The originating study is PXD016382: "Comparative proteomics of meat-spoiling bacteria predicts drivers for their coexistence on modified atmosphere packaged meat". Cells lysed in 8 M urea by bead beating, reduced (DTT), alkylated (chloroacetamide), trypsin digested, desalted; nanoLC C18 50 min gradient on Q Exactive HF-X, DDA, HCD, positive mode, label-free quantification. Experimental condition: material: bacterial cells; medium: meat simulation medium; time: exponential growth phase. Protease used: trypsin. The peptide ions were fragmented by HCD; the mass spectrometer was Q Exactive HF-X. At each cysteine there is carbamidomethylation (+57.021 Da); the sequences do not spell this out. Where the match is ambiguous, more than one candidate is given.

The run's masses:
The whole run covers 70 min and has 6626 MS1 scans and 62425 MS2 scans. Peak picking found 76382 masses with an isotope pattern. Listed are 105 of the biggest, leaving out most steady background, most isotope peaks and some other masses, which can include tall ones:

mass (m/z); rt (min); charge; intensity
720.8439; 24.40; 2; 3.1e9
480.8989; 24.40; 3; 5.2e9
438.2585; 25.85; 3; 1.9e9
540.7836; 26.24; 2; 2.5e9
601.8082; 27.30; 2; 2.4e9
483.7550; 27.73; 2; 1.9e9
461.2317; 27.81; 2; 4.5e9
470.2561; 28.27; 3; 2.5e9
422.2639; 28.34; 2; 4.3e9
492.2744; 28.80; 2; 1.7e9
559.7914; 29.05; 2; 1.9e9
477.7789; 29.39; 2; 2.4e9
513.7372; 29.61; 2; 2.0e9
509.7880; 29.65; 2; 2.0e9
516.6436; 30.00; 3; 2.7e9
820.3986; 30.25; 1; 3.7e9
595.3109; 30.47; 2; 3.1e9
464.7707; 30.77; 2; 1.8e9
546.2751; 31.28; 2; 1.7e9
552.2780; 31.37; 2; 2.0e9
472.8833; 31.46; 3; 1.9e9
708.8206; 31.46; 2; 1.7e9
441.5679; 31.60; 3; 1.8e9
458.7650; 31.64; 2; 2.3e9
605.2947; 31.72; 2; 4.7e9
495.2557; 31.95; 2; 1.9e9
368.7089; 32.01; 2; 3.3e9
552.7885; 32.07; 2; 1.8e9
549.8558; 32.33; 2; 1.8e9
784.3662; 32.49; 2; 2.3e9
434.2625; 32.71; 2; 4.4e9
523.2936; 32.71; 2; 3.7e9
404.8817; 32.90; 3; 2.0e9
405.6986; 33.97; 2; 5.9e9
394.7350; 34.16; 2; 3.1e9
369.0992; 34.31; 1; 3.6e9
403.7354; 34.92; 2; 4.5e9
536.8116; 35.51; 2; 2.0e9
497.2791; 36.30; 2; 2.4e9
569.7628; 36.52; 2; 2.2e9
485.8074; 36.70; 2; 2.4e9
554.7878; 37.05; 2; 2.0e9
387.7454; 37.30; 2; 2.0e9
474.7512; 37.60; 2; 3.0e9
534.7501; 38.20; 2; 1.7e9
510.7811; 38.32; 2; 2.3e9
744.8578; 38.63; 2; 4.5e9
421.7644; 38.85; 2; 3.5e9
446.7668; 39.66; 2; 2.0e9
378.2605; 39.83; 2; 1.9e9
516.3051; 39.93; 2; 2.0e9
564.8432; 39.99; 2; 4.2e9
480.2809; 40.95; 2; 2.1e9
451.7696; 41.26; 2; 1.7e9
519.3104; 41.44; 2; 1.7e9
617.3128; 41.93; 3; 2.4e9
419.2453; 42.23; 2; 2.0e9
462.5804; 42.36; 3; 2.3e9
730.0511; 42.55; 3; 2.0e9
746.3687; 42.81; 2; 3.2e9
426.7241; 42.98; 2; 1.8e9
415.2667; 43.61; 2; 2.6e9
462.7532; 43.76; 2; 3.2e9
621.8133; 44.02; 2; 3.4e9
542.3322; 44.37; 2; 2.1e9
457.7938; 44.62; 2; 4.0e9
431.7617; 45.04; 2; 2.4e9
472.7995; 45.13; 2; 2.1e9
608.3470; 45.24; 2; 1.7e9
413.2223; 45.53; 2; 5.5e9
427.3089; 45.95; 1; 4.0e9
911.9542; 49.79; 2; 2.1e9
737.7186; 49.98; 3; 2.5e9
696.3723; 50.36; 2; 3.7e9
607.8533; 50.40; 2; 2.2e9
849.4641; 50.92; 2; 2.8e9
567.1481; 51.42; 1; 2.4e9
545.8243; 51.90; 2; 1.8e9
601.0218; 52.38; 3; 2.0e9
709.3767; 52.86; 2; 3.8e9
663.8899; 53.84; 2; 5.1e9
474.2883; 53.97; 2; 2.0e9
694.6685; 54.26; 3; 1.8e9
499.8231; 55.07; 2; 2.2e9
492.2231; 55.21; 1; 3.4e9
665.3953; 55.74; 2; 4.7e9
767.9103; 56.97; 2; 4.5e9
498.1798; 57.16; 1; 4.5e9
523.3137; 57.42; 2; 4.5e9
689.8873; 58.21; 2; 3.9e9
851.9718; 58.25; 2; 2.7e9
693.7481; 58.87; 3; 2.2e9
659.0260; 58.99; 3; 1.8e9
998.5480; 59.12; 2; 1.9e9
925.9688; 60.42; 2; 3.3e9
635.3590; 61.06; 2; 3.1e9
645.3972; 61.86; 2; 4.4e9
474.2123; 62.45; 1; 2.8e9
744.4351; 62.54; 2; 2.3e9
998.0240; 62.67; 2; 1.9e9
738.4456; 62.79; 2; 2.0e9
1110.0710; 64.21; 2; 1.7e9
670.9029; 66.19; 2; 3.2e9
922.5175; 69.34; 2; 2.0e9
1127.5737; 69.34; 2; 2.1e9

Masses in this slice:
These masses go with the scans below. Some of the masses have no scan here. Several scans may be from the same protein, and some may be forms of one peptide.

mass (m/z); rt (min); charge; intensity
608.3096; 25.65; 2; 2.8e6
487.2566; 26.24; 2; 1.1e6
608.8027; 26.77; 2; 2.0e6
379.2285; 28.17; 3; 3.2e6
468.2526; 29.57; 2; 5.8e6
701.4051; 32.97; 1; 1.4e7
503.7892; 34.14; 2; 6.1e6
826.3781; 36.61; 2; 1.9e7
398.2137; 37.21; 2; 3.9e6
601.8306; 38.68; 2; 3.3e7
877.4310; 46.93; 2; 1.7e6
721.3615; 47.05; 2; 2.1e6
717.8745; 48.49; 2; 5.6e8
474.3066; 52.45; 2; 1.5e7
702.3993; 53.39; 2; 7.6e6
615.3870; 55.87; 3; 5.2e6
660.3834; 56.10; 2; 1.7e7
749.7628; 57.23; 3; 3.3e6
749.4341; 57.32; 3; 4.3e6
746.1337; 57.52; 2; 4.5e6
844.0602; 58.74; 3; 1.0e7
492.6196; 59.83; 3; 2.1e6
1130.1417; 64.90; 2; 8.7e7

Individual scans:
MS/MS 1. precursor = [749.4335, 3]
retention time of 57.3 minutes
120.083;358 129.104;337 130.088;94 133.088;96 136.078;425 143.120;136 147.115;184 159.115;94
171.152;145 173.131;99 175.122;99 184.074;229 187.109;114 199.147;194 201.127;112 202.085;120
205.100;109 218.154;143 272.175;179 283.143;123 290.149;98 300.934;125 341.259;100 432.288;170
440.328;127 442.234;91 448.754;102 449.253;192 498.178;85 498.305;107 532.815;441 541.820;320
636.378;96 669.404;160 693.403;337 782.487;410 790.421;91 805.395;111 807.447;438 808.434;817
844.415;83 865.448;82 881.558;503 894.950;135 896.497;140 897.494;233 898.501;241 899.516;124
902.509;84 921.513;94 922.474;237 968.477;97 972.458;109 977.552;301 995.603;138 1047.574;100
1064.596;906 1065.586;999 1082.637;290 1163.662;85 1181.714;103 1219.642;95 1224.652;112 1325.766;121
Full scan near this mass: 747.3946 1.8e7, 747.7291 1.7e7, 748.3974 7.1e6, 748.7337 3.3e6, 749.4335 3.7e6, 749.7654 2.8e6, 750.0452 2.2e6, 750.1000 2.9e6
Ions assigned:
147.115	y1
218.154	y2
432.288	y4
636.378	y6
693.403	y7
807.447	y8
977.552	y10
1064.596	y11
1163.662	y12
341.259	b3
440.328	b4
669.404	b6
782.487	b7
881.558	b8
995.603	b9
498.305	b9(2+)
1082.637	b10
541.820	b10(2+)
1181.714	b11
1325.766	b13
129.104	y1-H2O
130.088	y1-NH3
201.127	y2-NH3
790.421	y8-NH3
532.815	b10-H2O(2+)
898.501	b18-H2O(2+)
159.115	internal SV-CO
171.152	internal VV-CO
184.074	internal NS-H2O
187.109	internal SV
199.147	internal VV
202.085	internal NS
205.100	internal GF
442.234	internal VNDL
120.083	imm(F)
Hits:
1. KLVVNDLVNSVSGINGGFTLAK at M+1: 0.99
From: Rrf2 family transcriptional regulator (RAK27_01970, A0AAW9K538)

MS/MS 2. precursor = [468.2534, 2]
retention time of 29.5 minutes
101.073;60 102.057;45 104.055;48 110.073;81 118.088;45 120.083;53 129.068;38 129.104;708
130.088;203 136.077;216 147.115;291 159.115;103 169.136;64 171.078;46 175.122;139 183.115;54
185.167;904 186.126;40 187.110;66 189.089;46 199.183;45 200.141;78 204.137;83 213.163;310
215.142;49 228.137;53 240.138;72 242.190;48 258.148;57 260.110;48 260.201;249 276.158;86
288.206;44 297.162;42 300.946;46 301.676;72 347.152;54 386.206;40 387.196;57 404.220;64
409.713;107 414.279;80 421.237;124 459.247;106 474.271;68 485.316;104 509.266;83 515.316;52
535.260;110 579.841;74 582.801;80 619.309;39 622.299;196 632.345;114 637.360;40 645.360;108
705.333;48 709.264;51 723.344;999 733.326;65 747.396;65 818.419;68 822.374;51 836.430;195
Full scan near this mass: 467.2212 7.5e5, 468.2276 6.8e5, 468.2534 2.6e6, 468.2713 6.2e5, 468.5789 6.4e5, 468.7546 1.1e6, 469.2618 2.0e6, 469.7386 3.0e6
Ions assigned:
147.115	y1
276.158	y2
404.220	y3
535.260	y4
622.299	y5
723.344	y6
836.430	y7
213.163	b2
129.104	y1-H2O
130.088	y1-NH3
258.148	y2-H2O
386.206	y3-H2O
387.196	y3-NH3
705.333	y6-H2O
818.419	y7-H2O
409.713	y7-H2O(2+)
185.167	a2
459.247	p-H2O(2+)
171.078	internal TS-H2O
189.089	internal TS
215.142	internal LT
260.110	internal MQ
101.073	imm(Q)
102.057	imm(E)
104.055	imm(M)
Hits:
1. VLTSMQEK: 0.99
From: Amidohydrolase (RAK27_02395, A0AAW9K251)

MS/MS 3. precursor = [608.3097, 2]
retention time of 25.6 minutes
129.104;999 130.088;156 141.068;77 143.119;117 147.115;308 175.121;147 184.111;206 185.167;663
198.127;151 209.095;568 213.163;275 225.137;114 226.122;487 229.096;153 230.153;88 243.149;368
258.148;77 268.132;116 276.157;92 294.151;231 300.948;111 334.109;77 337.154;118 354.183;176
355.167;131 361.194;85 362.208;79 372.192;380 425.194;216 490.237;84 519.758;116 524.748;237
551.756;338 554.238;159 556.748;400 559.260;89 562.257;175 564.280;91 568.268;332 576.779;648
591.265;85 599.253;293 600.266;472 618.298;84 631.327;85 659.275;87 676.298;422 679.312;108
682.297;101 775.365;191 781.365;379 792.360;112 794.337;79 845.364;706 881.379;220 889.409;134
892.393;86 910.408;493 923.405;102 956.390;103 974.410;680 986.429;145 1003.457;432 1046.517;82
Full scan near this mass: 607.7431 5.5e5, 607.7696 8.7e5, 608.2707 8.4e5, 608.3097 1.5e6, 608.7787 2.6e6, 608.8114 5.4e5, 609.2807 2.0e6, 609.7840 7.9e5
Ions assigned:
147.115	y1
276.157	y2
562.257	y5
676.298	y6
775.365	y7
889.409	y8
1003.457	y9
213.163	b2
129.104	y1-H2O
130.088	y1-NH3
258.148	y2-H2O
659.275	y6-NH3
986.429	y9-NH3
185.167	a2
Hits:
1. VLNNVNGNDEK: 0.99
From: Rrf2 family transcriptional regulator (RAK27_01970, A0AAW9K538)

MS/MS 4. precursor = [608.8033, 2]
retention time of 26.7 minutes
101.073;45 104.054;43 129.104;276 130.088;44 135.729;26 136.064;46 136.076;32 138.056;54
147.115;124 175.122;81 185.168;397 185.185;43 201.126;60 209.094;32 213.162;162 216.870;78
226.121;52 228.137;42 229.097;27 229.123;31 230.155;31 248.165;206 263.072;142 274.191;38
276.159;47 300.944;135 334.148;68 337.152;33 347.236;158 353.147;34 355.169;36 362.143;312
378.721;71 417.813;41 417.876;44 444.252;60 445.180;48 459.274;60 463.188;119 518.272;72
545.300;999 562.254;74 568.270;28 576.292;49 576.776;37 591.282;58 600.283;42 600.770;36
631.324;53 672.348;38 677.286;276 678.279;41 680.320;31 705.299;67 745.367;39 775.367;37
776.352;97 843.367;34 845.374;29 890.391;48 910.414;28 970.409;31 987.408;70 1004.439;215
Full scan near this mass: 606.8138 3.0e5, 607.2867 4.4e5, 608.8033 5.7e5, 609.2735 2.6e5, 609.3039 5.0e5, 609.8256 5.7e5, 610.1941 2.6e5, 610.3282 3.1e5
Against scan 3, this peptide measures about 0.99 Da heavier. The peaks in common include that scan's b2, y1, y2 and y5. Shifted by that mass: scan 3's y6 to 677.286, y7 to 776.352, y8 to 890.391, y9 to 1004.439.
Ions assigned:
147.115	y1
276.159	y2
562.254	y5
677.286	y6
776.352	y7
890.391	y8
1004.439	y9
213.162	b2
129.104	y1-H2O
130.088	y1-NH3
987.408	y9-NH3
185.168	a2
600.283	p-NH3(2+)
Hits:
1. VLNNVN[Deamidated]GNDEK: 0.99
From: Rrf2 family transcriptional regulator (RAK27_01970, A0AAW9K538)

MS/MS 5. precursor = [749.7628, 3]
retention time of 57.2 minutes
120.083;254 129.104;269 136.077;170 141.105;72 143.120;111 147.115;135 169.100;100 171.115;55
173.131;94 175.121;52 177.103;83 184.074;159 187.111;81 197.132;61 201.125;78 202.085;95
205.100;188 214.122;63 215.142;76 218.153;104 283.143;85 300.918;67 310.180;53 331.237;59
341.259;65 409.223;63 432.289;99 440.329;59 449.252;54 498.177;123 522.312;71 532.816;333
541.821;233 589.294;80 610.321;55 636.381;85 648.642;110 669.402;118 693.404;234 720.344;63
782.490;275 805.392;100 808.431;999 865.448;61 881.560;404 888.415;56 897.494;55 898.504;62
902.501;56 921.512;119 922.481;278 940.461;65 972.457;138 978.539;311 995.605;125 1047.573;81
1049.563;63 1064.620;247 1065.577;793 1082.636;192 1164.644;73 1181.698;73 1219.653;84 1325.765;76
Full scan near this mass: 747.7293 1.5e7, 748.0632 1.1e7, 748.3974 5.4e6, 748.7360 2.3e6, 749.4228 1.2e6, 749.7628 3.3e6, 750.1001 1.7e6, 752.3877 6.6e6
Ions assigned:
147.115	y1
218.153	y2
331.237	y3
432.289	y4
636.381	y6
693.404	y7
808.431	y8
921.512	y9
978.539	y10
1065.577	y11
1164.644	y12
341.259	b3
440.329	b4
669.402	b6
782.490	b7
881.560	b8
995.605	b9
1082.636	b10
541.821	b10(2+)
1181.698	b11
1325.765	b13
129.104	y1-H2O
201.125	y2-NH3
310.180	y6-NH3(2+)
1064.620	b10-H2O
532.816	b10-H2O(2+)
143.120	internal GI-CO
169.100	internal SV-H2O
171.115	internal GI
177.103	internal GF-CO
184.074	internal NS-H2O
187.111	internal SV
197.132	internal TL-H2O
202.085	internal NS
205.100	internal GF
214.122	internal VN
215.142	internal TL
120.083	imm(F)
Hits:
1. KLVVNDLVNSVSGIN[Deamidated]GGFTLAK at M+1: 0.90
From: Rrf2 family transcriptional regulator (RAK27_01970, A0AAW9K538)

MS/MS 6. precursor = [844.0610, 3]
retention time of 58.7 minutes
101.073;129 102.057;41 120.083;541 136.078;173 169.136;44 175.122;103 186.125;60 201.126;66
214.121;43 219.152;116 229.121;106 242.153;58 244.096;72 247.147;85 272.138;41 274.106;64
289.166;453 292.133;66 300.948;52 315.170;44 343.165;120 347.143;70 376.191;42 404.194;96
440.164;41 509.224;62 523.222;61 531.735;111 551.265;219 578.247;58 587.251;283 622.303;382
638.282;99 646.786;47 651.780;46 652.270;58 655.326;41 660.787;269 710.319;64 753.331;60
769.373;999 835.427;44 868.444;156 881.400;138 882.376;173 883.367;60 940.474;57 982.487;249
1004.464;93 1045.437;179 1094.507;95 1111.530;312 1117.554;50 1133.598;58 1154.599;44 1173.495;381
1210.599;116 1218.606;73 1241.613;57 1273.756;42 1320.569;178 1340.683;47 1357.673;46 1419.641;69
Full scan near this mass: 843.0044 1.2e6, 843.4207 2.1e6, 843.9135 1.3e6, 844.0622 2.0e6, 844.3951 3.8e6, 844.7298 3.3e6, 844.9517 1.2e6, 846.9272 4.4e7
Ions assigned:
175.122	y1
289.166	y2
404.194	y3
551.265	y4
622.303	y5
769.373	y6
868.444	y7
982.487	y8
1111.530	y9
1210.599	y10
1357.673	y11
274.106	b3
753.331	b7
882.376	b8
1045.437	b9
523.222	b9(2+)
1173.495	b10
587.251	b10(2+)
1320.569	b11
660.787	b11(2+)
1419.641	b12
710.319	b12(2+)
881.400	b15(2+)
272.138	y2-NH3
1094.507	y9-NH3
578.247	b10-H2O(2+)
651.780	b11-H2O(2+)
652.270	b11-NH3(2+)
186.125	internal NV-CO
201.126	internal VE-CO
214.121	internal NV
219.152	internal FV-CO
229.121	internal VE
244.096	internal EN
247.147	internal FV
292.133	internal YQ
343.165	internal VEN
376.191	internal FVE
101.073	imm(Q)
102.057	imm(E)
120.083	imm(F)
136.078	imm(Y)
Hits:
1. SGEINHDEYQFVENVFAFDNR: 0.99
From: Hemolysin family protein (RAK27_15565, A0AAW9JWR3)

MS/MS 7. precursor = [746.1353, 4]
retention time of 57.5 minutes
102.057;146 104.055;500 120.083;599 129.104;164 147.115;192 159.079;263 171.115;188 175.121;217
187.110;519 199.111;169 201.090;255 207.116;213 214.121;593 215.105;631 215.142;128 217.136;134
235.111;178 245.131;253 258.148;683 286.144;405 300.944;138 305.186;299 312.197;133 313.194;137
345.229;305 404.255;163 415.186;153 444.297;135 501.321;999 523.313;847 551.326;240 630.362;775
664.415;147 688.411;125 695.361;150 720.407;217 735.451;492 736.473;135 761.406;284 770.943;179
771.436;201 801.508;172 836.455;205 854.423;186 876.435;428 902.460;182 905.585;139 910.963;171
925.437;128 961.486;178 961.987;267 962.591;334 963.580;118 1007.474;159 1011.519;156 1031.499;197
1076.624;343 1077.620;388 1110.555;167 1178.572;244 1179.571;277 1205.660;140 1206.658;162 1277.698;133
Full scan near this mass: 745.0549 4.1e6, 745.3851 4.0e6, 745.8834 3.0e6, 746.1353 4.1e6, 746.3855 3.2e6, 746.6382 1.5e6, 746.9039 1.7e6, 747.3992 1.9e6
Ions assigned:
175.121	y1
345.229	y3
444.297	y4
501.321	y5
630.362	y6
761.406	y7
876.435	y8
1007.474	y9
1179.571	y11
159.079	b2
258.148	b3
1110.555	b21(2+)
286.144	internal EGV
102.057	imm(E)
104.055	imm(M)
120.083	imm(F)
Hits:
1. TGVITFNLEGVHPHDLATAMDMEGVAVR at M+1: 0.90
From: cysteine desulfurase (RAK27_00395, A0AAW9JTU6)

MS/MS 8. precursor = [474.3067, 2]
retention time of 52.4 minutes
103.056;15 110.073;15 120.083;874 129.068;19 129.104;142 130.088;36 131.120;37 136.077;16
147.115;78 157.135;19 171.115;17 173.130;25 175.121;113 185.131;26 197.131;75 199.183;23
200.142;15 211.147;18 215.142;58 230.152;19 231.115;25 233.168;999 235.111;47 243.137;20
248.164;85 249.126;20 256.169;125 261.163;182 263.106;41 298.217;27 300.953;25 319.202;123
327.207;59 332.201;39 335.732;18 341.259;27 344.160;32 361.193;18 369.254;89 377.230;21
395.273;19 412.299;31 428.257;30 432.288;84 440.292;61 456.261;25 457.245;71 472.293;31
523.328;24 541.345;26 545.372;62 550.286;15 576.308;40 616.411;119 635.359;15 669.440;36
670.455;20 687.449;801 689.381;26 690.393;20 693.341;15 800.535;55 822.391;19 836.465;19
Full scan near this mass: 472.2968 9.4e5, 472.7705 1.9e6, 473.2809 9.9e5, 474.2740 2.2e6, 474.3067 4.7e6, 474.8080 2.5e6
Ions assigned:
147.115	y1
248.164	y2
319.202	y3
432.288	y4
545.372	y5
616.411	y6
687.449	y7
800.535	y8
261.163	b2
332.201	b3
129.104	y1-H2O
130.088	y1-NH3
230.152	y2-H2O
669.440	y7-H2O
233.168	a2
157.135	internal IA-CO
185.131	internal IA
256.169	internal IAA
298.217	internal ALL
369.254	internal IAAL
120.083	imm(F)
Hits:
1. FIAALLATK: 0.99
From: cysteine desulfurase (RAK27_00395, A0AAW9JTU6)

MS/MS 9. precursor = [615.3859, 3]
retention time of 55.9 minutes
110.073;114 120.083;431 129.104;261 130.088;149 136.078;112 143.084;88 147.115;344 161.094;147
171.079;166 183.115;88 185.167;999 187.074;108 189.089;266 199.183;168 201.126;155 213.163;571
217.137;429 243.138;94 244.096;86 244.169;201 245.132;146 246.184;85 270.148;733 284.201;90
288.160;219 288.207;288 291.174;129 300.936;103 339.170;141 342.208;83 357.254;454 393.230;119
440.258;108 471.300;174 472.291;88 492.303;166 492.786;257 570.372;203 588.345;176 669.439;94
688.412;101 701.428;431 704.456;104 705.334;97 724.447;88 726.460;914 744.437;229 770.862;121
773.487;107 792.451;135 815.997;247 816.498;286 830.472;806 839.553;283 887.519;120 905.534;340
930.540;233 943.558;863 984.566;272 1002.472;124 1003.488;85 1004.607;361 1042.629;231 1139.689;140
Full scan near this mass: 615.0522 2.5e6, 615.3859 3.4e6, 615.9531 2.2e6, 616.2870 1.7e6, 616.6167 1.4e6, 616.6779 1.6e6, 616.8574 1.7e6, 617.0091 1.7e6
Ions assigned:
147.115	y1
357.254	y3
471.300	y4
570.372	y5
669.439	y6
726.460	y7
839.553	y8
1139.689	y11
688.412	y13(2+)
815.997	y16(2+)
213.163	b2
284.201	b3
704.456	b7
905.534	b9
1004.607	b10
129.104	y1-H2O
130.088	y1-NH3
887.519	b9-H2O
185.167	a2
393.230	internal AIAH
110.073	imm(H)
816.498	y16(2+) isotope
Hits:
1. IVAIAHVSNVLGVVNPIK at M+1: 0.99
From: cysteine desulfurase (RAK27_00395, A0AAW9JTU6)

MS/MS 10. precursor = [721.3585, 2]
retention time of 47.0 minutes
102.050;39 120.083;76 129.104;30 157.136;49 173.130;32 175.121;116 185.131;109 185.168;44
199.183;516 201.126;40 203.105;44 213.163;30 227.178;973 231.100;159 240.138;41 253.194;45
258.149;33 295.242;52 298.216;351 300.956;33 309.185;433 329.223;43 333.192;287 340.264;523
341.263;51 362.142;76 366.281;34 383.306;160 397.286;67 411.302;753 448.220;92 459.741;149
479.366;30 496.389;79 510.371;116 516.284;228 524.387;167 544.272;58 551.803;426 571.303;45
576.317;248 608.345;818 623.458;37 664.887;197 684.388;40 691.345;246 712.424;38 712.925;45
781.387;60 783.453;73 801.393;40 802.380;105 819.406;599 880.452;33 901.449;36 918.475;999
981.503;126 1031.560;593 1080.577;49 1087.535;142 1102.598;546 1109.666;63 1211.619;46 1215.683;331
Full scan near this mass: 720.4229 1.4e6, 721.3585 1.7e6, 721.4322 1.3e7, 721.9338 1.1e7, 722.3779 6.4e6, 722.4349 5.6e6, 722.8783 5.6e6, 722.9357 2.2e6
Ions assigned:
781.387	y7
880.452	y8
981.503	y9
1080.577	y10
1211.619	y11
231.100	b2
362.142	b3
129.104	y1-H2O
329.223	y3-H2O
203.105	a2
Hits:
1. TEMVTVSTDMSLK: 0.90
From: Hemolysin family protein (RAK27_15565, A0AAW9JWR3)
Probable co-eluting peptide: LLLAIVQDKDSAR/2 at m/z 721.43, with y1 175.121, b2 227.178, y3 333.192, b3 340.264, b4 411.302, y4 448.220, b5 524.387, y5 576.317, b6 623.458, y6 691.345, y7 819.406, y8 918.475, y9 1031.560, y10 1102.598, b10 1109.666, y11 1215.683

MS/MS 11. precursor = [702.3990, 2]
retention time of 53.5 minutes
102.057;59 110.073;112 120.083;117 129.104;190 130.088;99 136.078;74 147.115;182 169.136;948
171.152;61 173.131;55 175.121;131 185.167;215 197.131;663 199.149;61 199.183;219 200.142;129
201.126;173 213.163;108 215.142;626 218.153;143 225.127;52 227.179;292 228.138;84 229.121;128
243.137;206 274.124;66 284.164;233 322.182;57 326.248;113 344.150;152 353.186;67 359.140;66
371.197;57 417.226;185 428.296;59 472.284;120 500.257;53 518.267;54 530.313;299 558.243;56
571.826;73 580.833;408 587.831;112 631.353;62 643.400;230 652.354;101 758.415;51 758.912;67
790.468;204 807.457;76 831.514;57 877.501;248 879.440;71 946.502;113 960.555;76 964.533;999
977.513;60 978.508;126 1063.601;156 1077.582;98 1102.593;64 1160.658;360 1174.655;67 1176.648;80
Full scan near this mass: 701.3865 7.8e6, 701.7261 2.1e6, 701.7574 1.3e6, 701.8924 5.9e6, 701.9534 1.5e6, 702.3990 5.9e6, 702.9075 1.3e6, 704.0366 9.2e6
Ions assigned:
175.121	y1
417.226	y3
530.313	y4
643.400	y5
790.468	y6
877.501	y7
964.533	y8
1063.601	y9
1160.658	y10
580.833	y10(2+)
243.137	b2
571.826	y10-H2O(2+)
225.127	b2-H2O
322.182	b3-H2O
102.057	a1
215.142	a2
169.136	internal PV-CO
197.131	internal PV
199.183	internal II-CO
200.142	internal IN-CO
227.179	internal II
228.138	internal IN
284.164	internal PVS
371.197	internal PVSS
518.267	internal PVSSF
631.353	internal PVSSFI
120.083	imm(F)
Hits:
1. EIPVSSFIINQR at M+1: 0.99
From: Rrf2 family transcriptional regulator (RAK27_01970, A0AAW9K538)

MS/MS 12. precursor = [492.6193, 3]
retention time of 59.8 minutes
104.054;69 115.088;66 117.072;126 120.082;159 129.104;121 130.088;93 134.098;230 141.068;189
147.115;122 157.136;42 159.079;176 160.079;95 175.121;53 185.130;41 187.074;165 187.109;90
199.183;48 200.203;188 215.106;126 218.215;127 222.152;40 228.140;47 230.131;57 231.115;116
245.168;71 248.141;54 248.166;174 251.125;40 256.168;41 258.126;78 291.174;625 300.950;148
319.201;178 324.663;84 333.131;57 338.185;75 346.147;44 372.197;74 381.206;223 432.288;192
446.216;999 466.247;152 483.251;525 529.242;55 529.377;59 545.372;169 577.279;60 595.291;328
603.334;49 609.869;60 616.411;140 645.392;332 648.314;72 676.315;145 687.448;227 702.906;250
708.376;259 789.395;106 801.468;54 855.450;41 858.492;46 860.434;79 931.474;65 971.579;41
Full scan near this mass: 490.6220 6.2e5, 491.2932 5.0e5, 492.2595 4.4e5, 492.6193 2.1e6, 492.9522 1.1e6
Compared with scan 8, the neutral mass is about 528.24 Da heavier. Recurring here: that scan's y1, y2, y3, y4, y5, y6 and y7. Shifted by that mass: scan 8's b2 to 789.395 (b7 here), b3 to 860.434 (b8 here).
Ions assigned:
147.115	y1
248.166	y2
319.201	y3
432.288	y4
545.372	y5
616.411	y6
687.448	y7
609.869	y11(2+)
645.392	y12(2+)
702.906	y13(2+)
187.074	b2
529.242	b5
676.315	b6
789.395	b7
860.434	b8
931.474	b9
466.247	b9(2+)
129.104	y1-H2O
130.088	y1-NH3
159.079	a2
648.314	a6
256.168	internal IAA
120.082	imm(F)
Hits:
1. ADADRFIAALLATK: 0.99
From: cysteine desulfurase (RAK27_00395, A0AAW9JTU6)

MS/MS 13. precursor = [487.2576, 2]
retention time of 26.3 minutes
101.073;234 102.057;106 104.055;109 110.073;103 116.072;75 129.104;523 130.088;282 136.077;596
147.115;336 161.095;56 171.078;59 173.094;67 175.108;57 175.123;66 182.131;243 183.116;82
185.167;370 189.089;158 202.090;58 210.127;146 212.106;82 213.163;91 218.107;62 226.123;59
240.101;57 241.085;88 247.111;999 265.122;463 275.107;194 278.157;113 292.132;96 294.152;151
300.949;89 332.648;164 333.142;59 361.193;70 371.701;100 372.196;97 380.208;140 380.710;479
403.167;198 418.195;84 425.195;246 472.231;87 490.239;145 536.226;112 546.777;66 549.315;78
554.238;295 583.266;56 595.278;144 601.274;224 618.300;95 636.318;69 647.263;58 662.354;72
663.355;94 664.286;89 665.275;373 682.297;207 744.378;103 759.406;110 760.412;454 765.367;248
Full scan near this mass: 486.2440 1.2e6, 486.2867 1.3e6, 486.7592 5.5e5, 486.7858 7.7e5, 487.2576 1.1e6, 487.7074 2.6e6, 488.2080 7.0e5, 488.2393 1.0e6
Ions assigned: none made
Hits: none found

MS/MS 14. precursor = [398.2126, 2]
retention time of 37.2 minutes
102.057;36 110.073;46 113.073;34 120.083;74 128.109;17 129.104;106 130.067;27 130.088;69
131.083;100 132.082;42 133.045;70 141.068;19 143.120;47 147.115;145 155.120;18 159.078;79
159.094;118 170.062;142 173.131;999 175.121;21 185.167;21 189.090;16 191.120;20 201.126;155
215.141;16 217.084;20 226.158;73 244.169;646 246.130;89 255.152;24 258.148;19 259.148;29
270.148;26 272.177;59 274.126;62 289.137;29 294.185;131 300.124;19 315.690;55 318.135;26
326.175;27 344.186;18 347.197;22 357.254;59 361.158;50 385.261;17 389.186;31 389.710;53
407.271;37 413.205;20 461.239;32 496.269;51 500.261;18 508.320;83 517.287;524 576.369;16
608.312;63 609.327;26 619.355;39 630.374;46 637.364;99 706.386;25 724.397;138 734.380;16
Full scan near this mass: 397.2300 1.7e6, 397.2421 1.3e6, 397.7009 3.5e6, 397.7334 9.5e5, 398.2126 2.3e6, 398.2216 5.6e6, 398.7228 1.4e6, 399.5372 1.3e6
Ions assigned: none made
Hits: no confident match

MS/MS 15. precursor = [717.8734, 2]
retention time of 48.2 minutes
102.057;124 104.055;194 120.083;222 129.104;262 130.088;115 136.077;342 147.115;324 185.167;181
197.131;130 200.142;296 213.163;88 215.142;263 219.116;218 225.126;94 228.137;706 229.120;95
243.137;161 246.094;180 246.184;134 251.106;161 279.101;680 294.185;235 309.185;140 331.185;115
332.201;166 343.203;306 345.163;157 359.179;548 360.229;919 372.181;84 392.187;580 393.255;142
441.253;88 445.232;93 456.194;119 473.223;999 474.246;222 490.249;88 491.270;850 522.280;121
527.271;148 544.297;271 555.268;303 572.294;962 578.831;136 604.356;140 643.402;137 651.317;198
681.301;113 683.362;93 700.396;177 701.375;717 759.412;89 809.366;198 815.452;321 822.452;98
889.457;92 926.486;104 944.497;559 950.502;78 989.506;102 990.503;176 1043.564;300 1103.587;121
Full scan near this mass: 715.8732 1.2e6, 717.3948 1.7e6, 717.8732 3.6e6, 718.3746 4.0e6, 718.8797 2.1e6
Ions assigned:
147.115	y1
294.185	y2
393.255	y3
643.402	y5
815.452	y7
944.497	y8
1043.564	y9
578.831	y10(2+)
279.101	b2
392.187	b3
129.104	y1-H2O
130.088	y1-NH3
926.486	y8-H2O
251.106	a2
102.057	imm(E)
120.083	imm(F)
136.077	imm(Y)
Hits:
1. YDLVEGDHIVFK: 0.99
From: Hemolysin family protein (RAK27_15565, A0AAW9JWR3)

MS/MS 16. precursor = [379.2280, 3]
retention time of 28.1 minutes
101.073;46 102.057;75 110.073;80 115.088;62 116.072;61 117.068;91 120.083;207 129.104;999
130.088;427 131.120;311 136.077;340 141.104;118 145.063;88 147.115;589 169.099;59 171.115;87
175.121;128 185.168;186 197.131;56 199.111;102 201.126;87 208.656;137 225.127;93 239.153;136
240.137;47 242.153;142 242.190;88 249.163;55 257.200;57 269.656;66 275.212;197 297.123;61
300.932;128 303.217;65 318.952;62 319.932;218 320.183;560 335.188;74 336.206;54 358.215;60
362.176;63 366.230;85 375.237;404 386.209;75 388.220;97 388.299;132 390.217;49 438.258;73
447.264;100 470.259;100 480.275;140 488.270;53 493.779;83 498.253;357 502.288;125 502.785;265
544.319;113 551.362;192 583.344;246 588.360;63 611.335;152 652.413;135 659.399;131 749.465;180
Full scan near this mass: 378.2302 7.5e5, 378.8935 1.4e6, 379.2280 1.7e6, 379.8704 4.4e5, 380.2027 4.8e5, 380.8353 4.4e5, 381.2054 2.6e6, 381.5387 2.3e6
Ions assigned:
147.115	y1
275.212	y2
388.299	y3
551.362	y4
652.413	y5
749.465	y6
375.237	y6(2+)
447.264	y8(2+)
242.153	b2
386.209	b4
129.104	y1-H2O
130.088	y1-NH3
257.200	y2-H2O
366.230	y6-H2O(2+)
438.258	y8-H2O(2+)
502.288	y9-H2O(2+)
502.785	y9-NH3(2+)
225.127	b2-NH3
358.215	a4
362.176	internal PTY
101.073	imm(Q)
136.077	imm(Y)
Hits:
1. LQGSPTYIKK at M+1: 0.98
From: Rrf2 family transcriptional regulator (RAK27_01970, A0AAW9K538)

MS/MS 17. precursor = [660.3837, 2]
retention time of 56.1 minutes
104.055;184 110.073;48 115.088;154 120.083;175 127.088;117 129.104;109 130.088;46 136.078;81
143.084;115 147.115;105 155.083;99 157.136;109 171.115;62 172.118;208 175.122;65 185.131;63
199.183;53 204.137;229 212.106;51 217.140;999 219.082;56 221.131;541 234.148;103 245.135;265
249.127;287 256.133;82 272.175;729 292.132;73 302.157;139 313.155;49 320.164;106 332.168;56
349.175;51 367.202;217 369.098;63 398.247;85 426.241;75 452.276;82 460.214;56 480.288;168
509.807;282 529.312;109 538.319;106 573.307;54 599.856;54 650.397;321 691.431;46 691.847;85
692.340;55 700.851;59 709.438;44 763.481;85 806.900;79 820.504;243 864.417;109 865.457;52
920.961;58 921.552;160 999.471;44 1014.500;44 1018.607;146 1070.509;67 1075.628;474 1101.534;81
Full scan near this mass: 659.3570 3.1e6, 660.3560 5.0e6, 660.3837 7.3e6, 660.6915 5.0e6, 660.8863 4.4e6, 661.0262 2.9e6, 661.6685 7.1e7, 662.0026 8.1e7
Ions assigned:
147.115	y1
204.137	y2
367.202	y3
480.288	y4
650.397	y6
763.481	y7
820.504	y8
921.552	y9
1018.607	y10
509.807	y10(2+)
1075.628	y11
538.319	y11(2+)
245.135	b2
302.157	b3
129.104	y1-H2O
130.088	y1-NH3
452.276	y9-H2O(2+)
529.312	y11-H2O(2+)
217.140	a2
127.088	internal GP-CO
155.083	internal GP
171.115	internal LG
256.133	internal GPT
313.155	internal GPTG
426.241	internal PTGIG
104.055	imm(M)
136.078	imm(Y)
Hits:
1. MLGPTGIGILYGK: 0.99
From: cysteine desulfurase (RAK27_00395, A0AAW9JTU6)

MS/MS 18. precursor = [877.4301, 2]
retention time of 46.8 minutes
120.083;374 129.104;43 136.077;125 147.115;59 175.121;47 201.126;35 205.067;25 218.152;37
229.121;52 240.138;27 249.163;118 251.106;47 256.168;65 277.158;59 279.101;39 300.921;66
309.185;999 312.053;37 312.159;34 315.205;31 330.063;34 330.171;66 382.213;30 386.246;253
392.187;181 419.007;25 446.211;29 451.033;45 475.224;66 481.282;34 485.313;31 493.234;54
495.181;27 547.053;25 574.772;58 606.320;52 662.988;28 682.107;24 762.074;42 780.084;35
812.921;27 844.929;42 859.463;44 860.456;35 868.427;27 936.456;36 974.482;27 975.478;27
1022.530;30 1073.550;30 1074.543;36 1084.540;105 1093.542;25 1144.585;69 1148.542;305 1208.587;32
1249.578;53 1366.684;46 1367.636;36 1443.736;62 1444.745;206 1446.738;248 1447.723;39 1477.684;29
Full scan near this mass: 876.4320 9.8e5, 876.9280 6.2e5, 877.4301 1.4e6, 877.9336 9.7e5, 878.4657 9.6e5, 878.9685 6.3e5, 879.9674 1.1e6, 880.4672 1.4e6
Ions assigned:
147.115	y1
218.152	y2
936.456	y9
1148.542	y11
574.772	y11(2+)
1249.578	y12
1477.684	y14
277.158	b2
392.187	b3
606.320	b5
129.104	y1-H2O
201.126	y2-NH3
1084.540	y11-CH4SO
249.163	a2
868.427	p-H2O(2+)
312.159	internal DLT-H2O
330.171	internal DLT
136.077	imm(Y)
Hits:
1. YIDLTPDGQLDM[Oxidation]ASAK: 0.90
From: cysteine desulfurase (RAK27_00395, A0AAW9JTU6)

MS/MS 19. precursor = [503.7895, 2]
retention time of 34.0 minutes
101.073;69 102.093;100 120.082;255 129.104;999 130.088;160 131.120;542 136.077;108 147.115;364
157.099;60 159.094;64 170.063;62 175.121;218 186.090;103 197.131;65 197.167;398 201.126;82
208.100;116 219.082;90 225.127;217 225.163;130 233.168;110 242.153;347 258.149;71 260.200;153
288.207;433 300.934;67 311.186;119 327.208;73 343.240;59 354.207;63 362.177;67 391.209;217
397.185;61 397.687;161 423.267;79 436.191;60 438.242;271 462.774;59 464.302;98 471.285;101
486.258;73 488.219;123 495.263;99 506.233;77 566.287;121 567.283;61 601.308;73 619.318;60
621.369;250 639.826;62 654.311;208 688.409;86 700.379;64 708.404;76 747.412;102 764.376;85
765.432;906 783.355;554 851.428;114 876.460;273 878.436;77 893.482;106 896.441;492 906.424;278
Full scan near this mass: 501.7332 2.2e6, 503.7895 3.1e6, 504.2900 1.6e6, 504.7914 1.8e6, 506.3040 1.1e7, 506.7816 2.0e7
Ions assigned:
147.115	y1
260.200	y2
423.267	y3
621.369	y5
311.186	y5(2+)
708.404	y6
765.432	y7
893.482	y8
242.153	b2
129.104	y1-H2O
130.088	y1-NH3
747.412	y7-H2O
876.460	y8-NH3
438.242	y8-H2O(2+)
225.127	b2-NH3
567.283	b6-NH3
362.177	internal PTY
101.073	imm(Q)
136.077	imm(Y)
Hits:
1. LQGSPTYIK: 0.75
2. LQGSPTYLK: 0.20
From: Rrf2 family transcriptional regulator (RAK27_01970, A0AAW9K538)

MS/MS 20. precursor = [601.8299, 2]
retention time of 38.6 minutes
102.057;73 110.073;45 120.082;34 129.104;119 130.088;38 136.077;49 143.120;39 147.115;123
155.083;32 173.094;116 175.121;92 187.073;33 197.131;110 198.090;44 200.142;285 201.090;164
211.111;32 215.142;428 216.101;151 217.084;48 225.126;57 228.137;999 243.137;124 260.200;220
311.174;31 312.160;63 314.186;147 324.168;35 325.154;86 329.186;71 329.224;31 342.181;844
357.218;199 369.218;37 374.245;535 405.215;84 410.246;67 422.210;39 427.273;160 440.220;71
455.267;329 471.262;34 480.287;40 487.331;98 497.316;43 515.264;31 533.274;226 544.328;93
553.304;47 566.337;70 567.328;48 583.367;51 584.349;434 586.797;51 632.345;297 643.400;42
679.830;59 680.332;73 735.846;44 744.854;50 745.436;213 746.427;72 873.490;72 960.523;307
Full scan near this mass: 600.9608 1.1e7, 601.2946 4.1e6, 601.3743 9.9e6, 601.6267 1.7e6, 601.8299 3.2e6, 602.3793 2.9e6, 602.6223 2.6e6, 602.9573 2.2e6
Ions assigned:
175.121	y1
405.215	y3
533.274	y4
632.345	y5
745.436	y6
873.490	y7
960.523	y8
243.137	b2
515.264	y4-H2O
225.126	b2-H2O
312.160	b3-H2O
440.220	b4-H2O
553.304	b5-H2O
102.057	a1
215.142	a2
311.174	internal ISQ-H2O
329.186	internal ISQ
Hits:
1. EISQLVQTER: 0.99
From: Hemolysin family protein (RAK27_15565, A0AAW9JWR3)

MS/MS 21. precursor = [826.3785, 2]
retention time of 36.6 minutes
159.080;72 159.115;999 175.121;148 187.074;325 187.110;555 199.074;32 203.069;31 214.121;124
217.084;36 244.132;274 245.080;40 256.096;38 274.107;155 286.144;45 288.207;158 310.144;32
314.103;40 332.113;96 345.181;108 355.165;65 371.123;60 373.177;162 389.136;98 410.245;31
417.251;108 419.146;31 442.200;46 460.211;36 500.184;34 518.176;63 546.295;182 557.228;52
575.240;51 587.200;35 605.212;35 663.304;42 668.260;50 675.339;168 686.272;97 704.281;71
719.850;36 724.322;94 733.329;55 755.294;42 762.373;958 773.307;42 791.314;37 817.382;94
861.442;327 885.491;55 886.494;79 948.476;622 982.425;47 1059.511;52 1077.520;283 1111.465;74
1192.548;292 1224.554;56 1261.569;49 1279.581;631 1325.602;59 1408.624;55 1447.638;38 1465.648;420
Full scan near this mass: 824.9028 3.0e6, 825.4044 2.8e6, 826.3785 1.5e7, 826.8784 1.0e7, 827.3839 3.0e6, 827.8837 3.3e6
Ions assigned:
175.121	y1
288.207	y2
417.251	y3
546.295	y4
675.339	y5
762.373	y6
861.442	y7
948.476	y8
1077.520	y9
1192.548	y10
1279.581	y11
1408.624	y12
1465.648	y13
733.329	y13(2+)
187.110	b2
244.132	b3
373.177	b4
460.211	b5
575.240	b6
704.281	b7
791.314	b8
1059.511	y9-H2O
1261.569	y11-H2O
1447.638	y13-H2O
724.322	y13-H2O(2+)
355.165	b4-H2O
442.200	b5-H2O
557.228	b6-H2O
686.272	b7-H2O
773.307	b8-H2O
159.115	a2
345.181	a4
159.080	internal GE-CO
187.074	internal GE
199.074	internal ES-H2O
203.069	internal SD
217.084	internal ES
245.080	internal DE
256.096	internal GES-H2O
274.107	internal GES
286.144	internal VGE
314.103	internal ESD-H2O
332.113	internal ESD
389.136	internal GESD
419.146	internal SDES
Hits:
1. SVGESDESVSEEELR: 0.99
From: Hemolysin family protein (RAK27_15565, A0AAW9JWR3)

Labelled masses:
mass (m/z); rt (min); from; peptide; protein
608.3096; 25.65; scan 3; VLNNVNGNDEK; Rrf2 family transcriptional regulator (A0AAW9K538)
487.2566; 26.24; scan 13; unassigned; -
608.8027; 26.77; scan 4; VLNNVN[Deamidated]GNDEK; Rrf2 family transcriptional regulator (A0AAW9K538)
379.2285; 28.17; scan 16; LQGSPTYIKK at M+1; Rrf2 family transcriptional regulator (A0AAW9K538)
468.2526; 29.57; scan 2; VLTSMQEK; Amidohydrolase (A0AAW9K251)
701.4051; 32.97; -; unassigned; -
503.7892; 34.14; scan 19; LQGSPTYIK (I or L uncertain); Rrf2 family transcriptional regulator (A0AAW9K538)
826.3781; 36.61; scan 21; SVGESDESVSEEELR; Hemolysin family protein (A0AAW9JWR3)
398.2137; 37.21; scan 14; unassigned; -
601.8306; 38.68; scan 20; EISQLVQTER; Hemolysin family protein (A0AAW9JWR3)
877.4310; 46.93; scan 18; YIDLTPDGQLDM[Oxidation]ASAK; cysteine desulfurase (A0AAW9JTU6)
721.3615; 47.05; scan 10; TEMVTVSTDMSLK; Hemolysin family protein (A0AAW9JWR3)
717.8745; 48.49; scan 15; YDLVEGDHIVFK; Hemolysin family protein (A0AAW9JWR3)
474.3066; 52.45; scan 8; FIAALLATK; cysteine desulfurase (A0AAW9JTU6)
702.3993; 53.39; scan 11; EIPVSSFIINQR at M+1; Rrf2 family transcriptional regulator (A0AAW9K538)
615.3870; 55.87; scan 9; IVAIAHVSNVLGVVNPIK at M+1; cysteine desulfurase (A0AAW9JTU6)
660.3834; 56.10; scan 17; MLGPTGIGILYGK; cysteine desulfurase (A0AAW9JTU6)
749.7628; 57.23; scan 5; KLVVNDLVNSVSGIN[Deamidated]GGFTLAK at M+1; Rrf2 family transcriptional regulator (A0AAW9K538)
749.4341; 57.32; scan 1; KLVVNDLVNSVSGINGGFTLAK at M+1; Rrf2 family transcriptional regulator (A0AAW9K538)
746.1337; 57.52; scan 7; TGVITFNLEGVHPHDLATAMDMEGVAVR at M+1; cysteine desulfurase (A0AAW9JTU6)
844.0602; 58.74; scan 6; SGEINHDEYQFVENVFAFDNR; Hemolysin family protein (A0AAW9JWR3)
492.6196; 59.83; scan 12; ADADRFIAALLATK; cysteine desulfurase (A0AAW9JTU6)
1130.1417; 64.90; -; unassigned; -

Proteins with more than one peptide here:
- Scans 1, 3, 4, 5, 11, 16 and 19: 5 peptides of Rrf2 family transcriptional regulator (RAK27_01970, A0AAW9K538). These scans cover residues 23-44, 48-69 and 165-175 of its 175 residues.
- Scans 6, 10, 15, 20 and 21: 5 peptides of Hemolysin family protein (RAK27_15565, A0AAW9JWR3). These scans cover residues 172-186, 195-215, 225-247 and 402-413 of its 452 residues.
- Scans 7, 8, 9, 12, 17 and 18: 6 peptides of cysteine desulfurase (RAK27_00395, A0AAW9JTU6). These scans cover residues 142-157, 166-183, 226-238, 333-360 and 390-403 of its 411 residues.